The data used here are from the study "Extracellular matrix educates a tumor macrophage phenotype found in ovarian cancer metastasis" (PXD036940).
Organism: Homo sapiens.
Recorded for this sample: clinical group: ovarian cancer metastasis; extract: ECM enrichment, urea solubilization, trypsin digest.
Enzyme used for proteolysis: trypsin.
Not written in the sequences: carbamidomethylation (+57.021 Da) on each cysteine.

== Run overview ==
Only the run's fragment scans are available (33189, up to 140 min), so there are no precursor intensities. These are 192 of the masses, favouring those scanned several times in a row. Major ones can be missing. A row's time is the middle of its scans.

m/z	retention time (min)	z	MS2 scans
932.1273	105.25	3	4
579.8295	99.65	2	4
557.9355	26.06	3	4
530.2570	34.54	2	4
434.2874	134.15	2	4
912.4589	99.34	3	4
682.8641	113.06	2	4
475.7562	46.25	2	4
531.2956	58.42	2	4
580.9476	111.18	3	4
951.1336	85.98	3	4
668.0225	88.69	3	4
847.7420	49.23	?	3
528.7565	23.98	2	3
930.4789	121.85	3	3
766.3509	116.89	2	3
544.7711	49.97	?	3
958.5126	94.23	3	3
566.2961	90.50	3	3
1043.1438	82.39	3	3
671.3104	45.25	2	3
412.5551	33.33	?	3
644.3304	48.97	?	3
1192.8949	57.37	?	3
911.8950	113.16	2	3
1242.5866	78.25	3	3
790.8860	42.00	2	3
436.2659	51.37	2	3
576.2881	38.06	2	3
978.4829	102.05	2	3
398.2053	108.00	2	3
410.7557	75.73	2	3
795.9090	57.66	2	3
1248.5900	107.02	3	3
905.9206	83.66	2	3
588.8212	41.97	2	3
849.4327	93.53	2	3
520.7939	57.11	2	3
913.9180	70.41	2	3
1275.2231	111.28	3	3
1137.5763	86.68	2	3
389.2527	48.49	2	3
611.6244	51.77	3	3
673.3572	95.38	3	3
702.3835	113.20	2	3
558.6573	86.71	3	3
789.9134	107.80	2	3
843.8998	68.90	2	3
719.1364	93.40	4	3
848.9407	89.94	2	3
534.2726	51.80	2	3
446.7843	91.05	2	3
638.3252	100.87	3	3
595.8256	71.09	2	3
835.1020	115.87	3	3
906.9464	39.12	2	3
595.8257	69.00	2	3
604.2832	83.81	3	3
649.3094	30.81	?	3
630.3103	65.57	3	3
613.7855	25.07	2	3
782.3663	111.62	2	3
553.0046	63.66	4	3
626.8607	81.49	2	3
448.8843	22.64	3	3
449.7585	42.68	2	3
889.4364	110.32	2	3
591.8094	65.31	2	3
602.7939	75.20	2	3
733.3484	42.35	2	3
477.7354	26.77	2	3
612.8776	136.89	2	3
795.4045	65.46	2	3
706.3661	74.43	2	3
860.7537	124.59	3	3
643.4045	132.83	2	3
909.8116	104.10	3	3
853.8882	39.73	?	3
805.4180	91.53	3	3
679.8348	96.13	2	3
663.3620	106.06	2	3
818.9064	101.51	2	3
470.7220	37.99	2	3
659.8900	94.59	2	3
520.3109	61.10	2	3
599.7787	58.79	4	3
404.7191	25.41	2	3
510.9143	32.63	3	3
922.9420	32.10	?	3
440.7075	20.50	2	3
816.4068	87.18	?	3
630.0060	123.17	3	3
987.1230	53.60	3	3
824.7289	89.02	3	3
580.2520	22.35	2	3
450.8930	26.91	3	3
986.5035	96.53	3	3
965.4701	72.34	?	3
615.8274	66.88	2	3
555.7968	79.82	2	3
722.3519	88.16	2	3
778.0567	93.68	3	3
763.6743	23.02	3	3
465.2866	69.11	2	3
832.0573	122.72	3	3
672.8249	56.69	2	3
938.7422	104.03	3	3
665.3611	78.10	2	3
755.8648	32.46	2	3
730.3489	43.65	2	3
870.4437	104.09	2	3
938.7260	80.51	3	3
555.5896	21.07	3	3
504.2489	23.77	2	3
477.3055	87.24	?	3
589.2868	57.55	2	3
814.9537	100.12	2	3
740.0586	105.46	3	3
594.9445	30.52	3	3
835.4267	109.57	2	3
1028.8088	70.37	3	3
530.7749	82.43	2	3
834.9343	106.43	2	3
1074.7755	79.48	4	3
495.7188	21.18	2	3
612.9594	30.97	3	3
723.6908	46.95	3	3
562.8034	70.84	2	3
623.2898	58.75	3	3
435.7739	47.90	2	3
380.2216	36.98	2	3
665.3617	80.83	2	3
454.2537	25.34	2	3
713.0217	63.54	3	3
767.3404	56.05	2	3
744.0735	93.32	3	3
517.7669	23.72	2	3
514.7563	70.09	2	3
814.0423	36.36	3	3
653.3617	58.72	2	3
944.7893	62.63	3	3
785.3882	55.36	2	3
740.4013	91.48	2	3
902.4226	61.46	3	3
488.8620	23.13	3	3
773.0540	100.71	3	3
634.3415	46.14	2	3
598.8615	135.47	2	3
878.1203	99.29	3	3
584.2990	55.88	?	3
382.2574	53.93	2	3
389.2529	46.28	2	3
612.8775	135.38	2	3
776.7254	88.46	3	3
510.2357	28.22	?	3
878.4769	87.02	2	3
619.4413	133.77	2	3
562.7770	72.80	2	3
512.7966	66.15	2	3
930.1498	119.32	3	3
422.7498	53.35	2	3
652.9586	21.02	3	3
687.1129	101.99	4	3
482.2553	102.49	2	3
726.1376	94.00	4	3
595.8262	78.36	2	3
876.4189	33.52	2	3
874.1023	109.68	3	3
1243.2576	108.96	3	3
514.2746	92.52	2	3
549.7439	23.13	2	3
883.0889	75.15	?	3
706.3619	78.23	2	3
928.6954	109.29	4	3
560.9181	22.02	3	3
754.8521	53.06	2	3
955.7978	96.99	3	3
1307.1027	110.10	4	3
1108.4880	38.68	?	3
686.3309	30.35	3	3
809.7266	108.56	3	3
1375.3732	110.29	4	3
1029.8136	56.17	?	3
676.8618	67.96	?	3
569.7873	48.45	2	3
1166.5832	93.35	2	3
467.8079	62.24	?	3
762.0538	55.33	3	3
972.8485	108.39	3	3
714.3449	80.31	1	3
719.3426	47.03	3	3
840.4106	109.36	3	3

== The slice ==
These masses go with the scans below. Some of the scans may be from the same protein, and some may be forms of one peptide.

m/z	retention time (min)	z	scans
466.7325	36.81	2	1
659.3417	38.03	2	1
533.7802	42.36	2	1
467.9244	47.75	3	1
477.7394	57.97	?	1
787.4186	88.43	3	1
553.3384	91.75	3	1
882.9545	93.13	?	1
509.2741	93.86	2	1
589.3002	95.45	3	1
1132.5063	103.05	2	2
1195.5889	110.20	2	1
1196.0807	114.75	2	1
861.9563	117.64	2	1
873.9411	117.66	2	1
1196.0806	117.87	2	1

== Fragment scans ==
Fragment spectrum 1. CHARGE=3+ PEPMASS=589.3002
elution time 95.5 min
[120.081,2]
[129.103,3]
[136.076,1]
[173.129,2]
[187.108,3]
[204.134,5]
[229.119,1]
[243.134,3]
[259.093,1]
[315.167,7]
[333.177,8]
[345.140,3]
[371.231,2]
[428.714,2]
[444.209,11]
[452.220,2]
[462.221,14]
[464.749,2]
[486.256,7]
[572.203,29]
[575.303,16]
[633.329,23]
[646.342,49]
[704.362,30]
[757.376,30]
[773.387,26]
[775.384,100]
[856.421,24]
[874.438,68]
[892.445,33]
Assignment: KLQ[+0.9840]DFASTVEALEEGK [strong]
Peak assignments: [(204.13, "y2"), (333.18, "y3"), (462.22, "y4"), (575.30, "y5"), (646.34, "y6"), (775.38, "y7"), (371.23, "b3"), (486.26, "b4"), (633.33, "b5"), (704.36, "b6"), (892.45, "b8"), (129.10, "y1-18"), (187.11, "y2-17"), (315.17, "y3-18"), (444.21, "y4-18"), (757.38, "y7-18"), (773.39, "b7-18"), (229.12, "VE internal"), (243.13, "LQ[+0.9840] internal"), (259.09, "EE internal"), (120.08, "F immonium")]

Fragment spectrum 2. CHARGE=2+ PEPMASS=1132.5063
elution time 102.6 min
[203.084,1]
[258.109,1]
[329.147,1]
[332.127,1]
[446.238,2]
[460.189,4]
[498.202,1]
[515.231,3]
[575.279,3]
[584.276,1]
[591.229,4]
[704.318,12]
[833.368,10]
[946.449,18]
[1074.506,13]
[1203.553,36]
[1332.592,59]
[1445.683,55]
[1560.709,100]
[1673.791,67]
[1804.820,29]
Assignment: MAQ[+0.9840]QMLDLEEQLEEEEAAR [strong]
Peak assignments: [(446.24, "y4"), (575.28, "y5"), (833.37, "y7"), (946.45, "y8"), (1074.51, "y9"), (1203.55, "y10"), (1332.59, "y11"), (1445.68, "y12"), (1673.79, "y14"), (1804.82, "y15"), (203.08, "b2"), (332.13, "b3"), (460.19, "b4"), (591.23, "b5"), (704.32, "b6"), (1560.71, "b13"), (258.11, "Q[+0.9840]Q internal"), (329.15, "AQ[+0.9840]Q internal")]

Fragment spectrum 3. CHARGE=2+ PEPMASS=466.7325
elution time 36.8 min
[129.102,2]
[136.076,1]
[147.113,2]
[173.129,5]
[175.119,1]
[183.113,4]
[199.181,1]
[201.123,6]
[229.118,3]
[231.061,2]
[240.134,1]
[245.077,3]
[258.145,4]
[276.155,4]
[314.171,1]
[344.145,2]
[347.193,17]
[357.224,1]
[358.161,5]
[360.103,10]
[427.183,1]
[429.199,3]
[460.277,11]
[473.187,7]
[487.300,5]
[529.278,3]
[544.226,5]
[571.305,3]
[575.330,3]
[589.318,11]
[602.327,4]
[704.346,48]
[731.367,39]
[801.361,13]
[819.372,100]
Assignment: LDDEIAQ[+0.9840]K [very strong]
Peak assignments: [(147.11, "y1"), (276.16, "y2"), (347.19, "y3"), (460.28, "y4"), (589.32, "y5"), (704.35, "y6"), (819.37, "y7"), (229.12, "b2"), (344.15, "b3"), (473.19, "b4"), (129.10, "y1-18"), (258.15, "y2-18"), (571.31, "y5-18"), (801.36, "y7-18"), (201.12, "a2"), (231.06, "DD internal"), (245.08, "DE internal"), (314.17, "EIA internal"), (358.16, "DEI internal"), (360.10, "DDE internal"), (429.20, "DEIA internal")]

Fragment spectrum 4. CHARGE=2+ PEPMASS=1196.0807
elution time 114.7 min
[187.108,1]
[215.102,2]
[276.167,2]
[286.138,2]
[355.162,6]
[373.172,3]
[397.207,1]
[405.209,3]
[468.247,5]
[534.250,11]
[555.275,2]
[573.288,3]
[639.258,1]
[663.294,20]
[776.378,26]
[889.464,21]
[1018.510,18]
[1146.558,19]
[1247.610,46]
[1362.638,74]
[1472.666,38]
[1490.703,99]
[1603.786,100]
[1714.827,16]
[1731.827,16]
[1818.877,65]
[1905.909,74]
Assignment: DVASLSSQLQDTQELLQ[+0.9840]EETR [very strong]
Peak assignments: [(276.17, "y2"), (405.21, "y3"), (534.25, "y4"), (663.29, "y5"), (776.38, "y6"), (889.46, "y7"), (1018.51, "y8"), (1146.56, "y9"), (1247.61, "y10"), (1362.64, "y11"), (1490.70, "y12"), (1603.79, "y13"), (1731.83, "y14"), (1818.88, "y15"), (1905.91, "y16"), (215.10, "b2"), (286.14, "b3"), (373.17, "b4"), (573.29, "b6"), (1472.67, "y12-18"), (1714.83, "y14-17"), (355.16, "b4-18"), (468.25, "b5-18"), (555.28, "b6-18"), (187.11, "a2")]

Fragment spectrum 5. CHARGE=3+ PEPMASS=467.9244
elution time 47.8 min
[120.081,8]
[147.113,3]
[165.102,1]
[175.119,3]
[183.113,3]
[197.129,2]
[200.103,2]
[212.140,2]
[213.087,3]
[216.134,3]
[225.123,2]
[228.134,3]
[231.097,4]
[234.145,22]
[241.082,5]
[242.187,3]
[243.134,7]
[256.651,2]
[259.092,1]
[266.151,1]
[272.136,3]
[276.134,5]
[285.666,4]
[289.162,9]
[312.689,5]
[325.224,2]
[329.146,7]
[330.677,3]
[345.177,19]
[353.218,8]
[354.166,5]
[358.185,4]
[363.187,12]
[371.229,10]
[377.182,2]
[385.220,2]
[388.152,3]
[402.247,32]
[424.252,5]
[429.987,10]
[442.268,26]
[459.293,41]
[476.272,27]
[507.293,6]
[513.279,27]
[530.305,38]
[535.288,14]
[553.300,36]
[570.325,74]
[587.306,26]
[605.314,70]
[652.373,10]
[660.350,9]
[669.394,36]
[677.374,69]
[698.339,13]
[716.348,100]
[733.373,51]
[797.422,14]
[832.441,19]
Assignment: KLEAQVQELQ[+0.9840]SK [very strong]
Peak assignments: [(147.11, "y1"), (234.15, "y2"), (363.19, "y3"), (476.27, "y4"), (605.31, "y5"), (733.37, "y6"), (832.44, "y7"), (242.19, "b2"), (371.23, "b3"), (442.27, "b4"), (570.33, "b5"), (285.67, "b5^2+"), (669.39, "b6"), (216.13, "y2-18"), (345.18, "y3-18"), (587.31, "y5-18"), (716.35, "y6-17"), (358.19, "y6-18^2+"), (353.22, "b3-18"), (424.25, "b4-18"), (553.30, "b5-17"), (652.37, "b6-17"), (200.10, "AQ internal"), (225.12, "LE-18 internal"), (228.13, "QV internal"), (243.13, "LE internal"), (329.15, "EAQ internal")]

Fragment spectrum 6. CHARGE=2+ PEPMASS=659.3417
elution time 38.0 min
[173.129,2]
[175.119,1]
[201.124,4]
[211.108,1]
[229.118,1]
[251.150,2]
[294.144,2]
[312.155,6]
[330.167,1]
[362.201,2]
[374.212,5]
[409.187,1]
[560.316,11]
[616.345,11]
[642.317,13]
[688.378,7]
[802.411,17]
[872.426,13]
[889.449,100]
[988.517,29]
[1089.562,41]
Assignment: EVTVSNQGQSLR [very strong]
Peak assignments: [(175.12, "y1"), (560.32, "y5"), (688.38, "y6"), (802.41, "y7"), (889.45, "y8"), (988.52, "y9"), (1089.56, "y10"), (229.12, "b2"), (330.17, "b3"), (872.43, "y8-17"), (211.11, "b2-18"), (312.16, "b3-18"), (201.12, "a2")]

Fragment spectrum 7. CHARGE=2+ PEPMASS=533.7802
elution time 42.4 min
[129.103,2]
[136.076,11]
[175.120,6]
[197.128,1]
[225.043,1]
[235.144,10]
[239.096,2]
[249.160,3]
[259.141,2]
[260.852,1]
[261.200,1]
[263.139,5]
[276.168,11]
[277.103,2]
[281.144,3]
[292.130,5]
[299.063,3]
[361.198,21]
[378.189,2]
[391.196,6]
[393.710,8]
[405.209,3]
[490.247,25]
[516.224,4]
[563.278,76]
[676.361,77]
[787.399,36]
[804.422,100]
Assignment: VYQIGTETR [very strong]
Peak assignments: [(175.12, "y1"), (276.17, "y2"), (405.21, "y3"), (563.28, "y5"), (676.36, "y6"), (804.42, "y7"), (263.14, "b2"), (391.20, "b3"), (259.14, "y2-17"), (787.40, "y7-17"), (393.71, "y7-18^2+"), (235.14, "a2"), (292.13, "YQ internal"), (136.08, "Y immonium")]

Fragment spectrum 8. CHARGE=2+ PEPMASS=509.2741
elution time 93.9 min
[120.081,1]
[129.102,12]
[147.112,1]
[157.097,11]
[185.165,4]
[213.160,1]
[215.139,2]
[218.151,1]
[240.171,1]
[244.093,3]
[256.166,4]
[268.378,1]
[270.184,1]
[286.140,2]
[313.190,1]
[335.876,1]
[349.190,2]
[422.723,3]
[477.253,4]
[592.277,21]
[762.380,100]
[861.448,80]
Assignment: [+43.0058]-IVGLDQMAK [strong]
Peak assignments: [(147.11, "y1"), (218.15, "y2"), (349.19, "y3"), (477.25, "y4"), (592.28, "y5"), (762.38, "y7"), (861.45, "y8"), (157.10, "b1"), (256.17, "b2"), (313.19, "b3"), (129.10, "a1"), (244.09, "DQ internal"), (270.18, "VGL internal"), (286.14, "GLD internal")]

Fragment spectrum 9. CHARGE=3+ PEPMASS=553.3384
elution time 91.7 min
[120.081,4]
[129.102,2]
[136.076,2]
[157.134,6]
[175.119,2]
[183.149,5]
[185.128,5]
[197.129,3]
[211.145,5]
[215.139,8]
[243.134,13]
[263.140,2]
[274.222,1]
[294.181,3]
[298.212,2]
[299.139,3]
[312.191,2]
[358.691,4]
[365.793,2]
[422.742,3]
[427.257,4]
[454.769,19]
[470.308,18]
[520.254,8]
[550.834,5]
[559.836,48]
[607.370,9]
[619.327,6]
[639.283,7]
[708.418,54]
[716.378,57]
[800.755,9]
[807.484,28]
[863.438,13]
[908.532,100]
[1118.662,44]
Assignment: ALLEIPLTVTHPVVR [very strong]
Peak assignments: [(175.12, "y1"), (470.31, "y4"), (607.37, "y5"), (708.42, "y6"), (807.48, "y7"), (908.53, "y8"), (454.77, "y8^2+"), (1118.66, "y10"), (559.84, "y10^2+"), (185.13, "b2"), (298.21, "b3"), (427.26, "b4"), (550.83, "y10-18^2+"), (157.13, "a2"), (183.15, "IP-28 internal"), (197.13, "PV internal"), (211.15, "IP internal"), (215.14, "LT internal"), (243.13, "LE internal"), (294.18, "PLT-18 internal"), (312.19, "PLT internal")]

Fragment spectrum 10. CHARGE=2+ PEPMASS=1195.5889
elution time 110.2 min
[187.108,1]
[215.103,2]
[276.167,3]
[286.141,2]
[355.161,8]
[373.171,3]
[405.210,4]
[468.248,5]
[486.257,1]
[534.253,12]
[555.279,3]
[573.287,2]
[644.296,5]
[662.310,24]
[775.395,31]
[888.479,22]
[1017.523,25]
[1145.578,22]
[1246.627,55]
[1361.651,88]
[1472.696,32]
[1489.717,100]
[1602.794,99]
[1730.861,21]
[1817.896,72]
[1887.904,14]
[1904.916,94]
Against scan 4, this peptide measures about 0.98 Da lighter. Shared peaks include that scan's b2, b3, b4, b6, y2, y3 and y4. Moved by the same mass: that scan's y5 to 662.31, y6 to 775.40, y7 to 888.48, y8 to 1017.52, y9 to 1145.58.
Assignment: DVASLSSQLQDTQELLQEETR [very strong]
Peak assignments: [(276.17, "y2"), (405.21, "y3"), (534.25, "y4"), (662.31, "y5"), (775.40, "y6"), (888.48, "y7"), (1017.52, "y8"), (1145.58, "y9"), (1246.63, "y10"), (1361.65, "y11"), (1489.72, "y12"), (1602.79, "y13"), (1730.86, "y14"), (1817.90, "y15"), (1904.92, "y16"), (215.10, "b2"), (286.14, "b3"), (373.17, "b4"), (486.26, "b5"), (573.29, "b6"), (644.30, "y5-18"), (1472.70, "y12-17"), (1887.90, "y16-17"), (355.16, "b4-18"), (468.25, "b5-18"), (555.28, "b6-18"), (187.11, "a2")]

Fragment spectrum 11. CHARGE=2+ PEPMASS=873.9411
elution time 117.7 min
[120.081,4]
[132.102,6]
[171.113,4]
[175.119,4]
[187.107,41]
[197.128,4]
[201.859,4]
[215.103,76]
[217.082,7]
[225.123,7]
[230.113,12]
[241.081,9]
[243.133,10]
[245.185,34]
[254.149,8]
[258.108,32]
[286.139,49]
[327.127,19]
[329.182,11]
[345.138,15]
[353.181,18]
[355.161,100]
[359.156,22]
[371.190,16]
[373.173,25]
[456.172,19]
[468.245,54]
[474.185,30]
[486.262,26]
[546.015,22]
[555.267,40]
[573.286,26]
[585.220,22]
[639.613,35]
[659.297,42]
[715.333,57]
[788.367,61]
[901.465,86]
Against scan 10, the neutral mass is about 643.30 Da lighter. The peaks in common include that scan's b2, b3, b4, b5 and b6. Moved by the same mass: scan 10's y6 to 132.10 (y1 here), y7 to 245.19 (y2 here).
Assignment: DVASLSSQLQDTQELL [very strong]
Peak assignments: [(132.10, "y1"), (245.19, "y2"), (215.10, "b2"), (286.14, "b3"), (373.17, "b4"), (486.26, "b5"), (573.29, "b6"), (788.37, "b8"), (901.47, "b9"), (355.16, "b4-18"), (468.25, "b5-18"), (555.27, "b6-18"), (187.11, "a2"), (171.11, "VA internal"), (217.08, "DT internal"), (225.12, "EL-18 internal"), (230.11, "TQ internal"), (243.13, "EL internal"), (258.11, "QE internal"), (327.13, "QDT-18 internal"), (329.18, "SQL internal"), (345.14, "QDT internal"), (353.18, "QEL-18 internal"), (359.16, "TQE internal"), (371.19, "QEL internal"), (474.19, "DTQE internal")]

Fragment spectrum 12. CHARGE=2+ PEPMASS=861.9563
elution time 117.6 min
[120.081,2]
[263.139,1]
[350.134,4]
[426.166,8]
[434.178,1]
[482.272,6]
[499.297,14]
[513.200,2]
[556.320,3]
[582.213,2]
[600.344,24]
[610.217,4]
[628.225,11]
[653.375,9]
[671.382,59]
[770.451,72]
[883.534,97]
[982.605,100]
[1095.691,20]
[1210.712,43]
Assignment: SDFYDIVLVATPLNR [very strong]
Peak assignments: [(499.30, "y4"), (600.34, "y5"), (671.38, "y6"), (770.45, "y7"), (883.53, "y8"), (982.61, "y9"), (1095.69, "y10"), (1210.71, "y11"), (350.13, "b3"), (513.20, "b4"), (628.23, "b5"), (482.27, "y4-17"), (653.38, "y6-18"), (610.22, "b5-18"), (426.17, "DFY internal"), (120.08, "F immonium")]

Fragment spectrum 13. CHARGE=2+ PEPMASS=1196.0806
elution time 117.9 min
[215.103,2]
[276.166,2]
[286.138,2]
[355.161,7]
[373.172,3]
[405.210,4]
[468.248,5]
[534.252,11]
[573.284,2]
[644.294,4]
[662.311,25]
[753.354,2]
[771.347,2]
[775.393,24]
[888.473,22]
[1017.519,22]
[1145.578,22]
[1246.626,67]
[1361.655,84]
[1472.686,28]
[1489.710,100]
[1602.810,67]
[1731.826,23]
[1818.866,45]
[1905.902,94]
The same precursor as scan 4, but 3 min later. A modification may sit on another residue here, which would move the fragments between the two sites. Recurring here: scan 4's b4, b6, y2, y3, y4, y14, y15 and y16.
Assignment: DVASLSSQ[+0.9840]LQDTQELLQEETR [very strong]
Peak assignments: [(276.17, "y2"), (405.21, "y3"), (534.25, "y4"), (662.31, "y5"), (775.39, "y6"), (888.47, "y7"), (1017.52, "y8"), (1145.58, "y9"), (1246.63, "y10"), (1361.66, "y11"), (1489.71, "y12"), (1731.83, "y14"), (1818.87, "y15"), (1905.90, "y16"), (215.10, "b2"), (286.14, "b3"), (373.17, "b4"), (573.28, "b6"), (644.29, "y5-18"), (1472.69, "y12-17"), (355.16, "b4-18"), (468.25, "b5-18"), (771.35, "b8-18")]

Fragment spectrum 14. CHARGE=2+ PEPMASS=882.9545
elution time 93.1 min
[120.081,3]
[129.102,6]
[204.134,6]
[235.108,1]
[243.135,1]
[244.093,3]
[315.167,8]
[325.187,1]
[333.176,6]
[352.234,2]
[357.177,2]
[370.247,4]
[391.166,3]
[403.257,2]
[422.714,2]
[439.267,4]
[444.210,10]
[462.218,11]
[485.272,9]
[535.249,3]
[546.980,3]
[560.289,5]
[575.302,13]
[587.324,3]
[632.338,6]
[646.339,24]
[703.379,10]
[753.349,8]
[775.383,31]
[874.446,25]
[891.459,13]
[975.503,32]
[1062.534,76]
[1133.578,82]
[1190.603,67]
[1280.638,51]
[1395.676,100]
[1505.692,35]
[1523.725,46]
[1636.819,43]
Relative to scan 1, this peptide measures about 0.98 Da lighter. Recurring here: scan 1's y2, y3, y4, y5, y6 and y7. Moved by the same mass: that scan's b3 to 370.25, b4 to 485.27, b5 to 632.34, b6 to 703.38, b8 to 891.46.
Assignment: KLQDFASTVEALEEGK [very strong]
Peak assignments: [(204.13, "y2"), (333.18, "y3"), (462.22, "y4"), (575.30, "y5"), (646.34, "y6"), (775.38, "y7"), (874.45, "y8"), (975.50, "y9"), (1062.53, "y10"), (1133.58, "y11"), (1280.64, "y12"), (1395.68, "y13"), (1523.73, "y14"), (1636.82, "y15"), (370.25, "b3"), (485.27, "b4"), (632.34, "b5"), (703.38, "b6"), (891.46, "b8"), (560.29, "b10^2+"), (1190.60, "b11"), (129.10, "y1-18"), (315.17, "y3-18"), (444.21, "y4-18"), (1505.69, "y14-18"), (753.35, "y14-18^2+"), (352.23, "b3-18"), (243.14, "LE internal"), (244.09, "QD internal"), (357.18, "LQD internal"), (120.08, "F immonium")]

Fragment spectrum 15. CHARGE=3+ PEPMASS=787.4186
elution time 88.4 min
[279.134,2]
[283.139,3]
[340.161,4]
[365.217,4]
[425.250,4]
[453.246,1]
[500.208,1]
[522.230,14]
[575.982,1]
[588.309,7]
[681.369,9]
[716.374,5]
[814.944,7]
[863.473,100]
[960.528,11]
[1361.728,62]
Assignment: [-17.0265]-QAPGQGLPPVAPILNAHQPSTQR [strong]
Peak assignments: [(588.31, "y5"), (716.37, "y6"), (1361.73, "y12"), (681.37, "y12^2+"), (814.94, "y15^2+"), (863.47, "y16^2+"), (522.23, "b6"), (283.14, "PGQ internal"), (340.16, "PGQG internal"), (365.22, "GLPP internal"), (453.25, "PGQGL internal")]

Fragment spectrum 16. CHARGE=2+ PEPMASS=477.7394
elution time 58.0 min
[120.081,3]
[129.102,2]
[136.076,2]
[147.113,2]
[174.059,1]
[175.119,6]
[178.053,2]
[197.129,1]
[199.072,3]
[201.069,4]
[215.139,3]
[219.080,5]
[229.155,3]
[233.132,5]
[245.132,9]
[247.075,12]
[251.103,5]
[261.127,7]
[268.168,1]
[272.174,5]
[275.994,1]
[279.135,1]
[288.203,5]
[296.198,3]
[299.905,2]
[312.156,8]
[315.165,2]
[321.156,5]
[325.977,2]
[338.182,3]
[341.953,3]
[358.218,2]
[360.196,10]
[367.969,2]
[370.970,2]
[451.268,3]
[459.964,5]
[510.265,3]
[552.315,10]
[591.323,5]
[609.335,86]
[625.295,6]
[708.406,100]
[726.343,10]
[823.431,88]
Assignment: MDVGTIYR [very strong]
Peak assignments: [(175.12, "y1"), (338.18, "y2"), (451.27, "y3"), (552.32, "y4"), (609.34, "y5"), (708.41, "y6"), (823.43, "y7"), (247.08, "b2"), (321.16, "y2-17"), (591.32, "y5-18"), (219.08, "a2"), (197.13, "TI-18 internal"), (215.14, "TI internal"), (136.08, "Y immonium")]

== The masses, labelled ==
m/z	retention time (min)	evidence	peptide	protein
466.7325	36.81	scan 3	LDDEIAQ[+0.9840]K	MYH11
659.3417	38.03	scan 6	EVTVSNQGQSLR	ITGA7
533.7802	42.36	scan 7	VYQIGTETR	PCYOX1
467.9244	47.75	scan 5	KLEAQVQELQ[+0.9840]SK	MYH11
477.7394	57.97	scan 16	MDVGTIYR	DYSF
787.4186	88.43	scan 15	[-17.0265]-QAPGQGLPPVAPILNAHQPSTQR	ITGA7
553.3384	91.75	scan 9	ALLEIPLTVTHPVVR	A2M
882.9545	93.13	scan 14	KLQDFASTVEALEEGK	MYH11
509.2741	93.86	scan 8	[+43.0058]-IVGLDQMAK	MYH11
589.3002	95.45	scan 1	KLQ[+0.9840]DFASTVEALEEGK	MYH11
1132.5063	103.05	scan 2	MAQ[+0.9840]QMLDLEEQLEEEEAAR	MYH11
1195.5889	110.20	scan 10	DVASLSSQLQDTQELLQEETR	MYH11
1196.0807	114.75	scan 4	DVASLSSQLQDTQELLQ[+0.9840]EETR	MYH11
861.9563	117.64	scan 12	SDFYDIVLVATPLNR	PCYOX1
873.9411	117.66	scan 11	DVASLSSQLQDTQELL	MYH11
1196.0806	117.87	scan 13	DVASLSSQ[+0.9840]LQDTQELLQEETR	MYH11

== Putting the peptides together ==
- Scans 1, 2, 3, 4, 5, 8, 10, 11, 13 and 14: 7 peptides of Myosin-11 (MYH11, P35749). These scans cover residues 625-633, 948-966, 1099-1106, 1256-1267, 1309-1329 and 1379-1394 of its 1972 residues.
- Scans 6 and 15: 2 peptides of Integrin alpha-7 (ITGA7, Q13683). These scans cover residues 649-671 and 887-898 of its 1181 residues.
- Scans 7 and 12: 2 peptides of Prenylcysteine oxidase 1 (PCYOX1, Q9UHG3). These scans cover residues 296-319 of its 505 residues.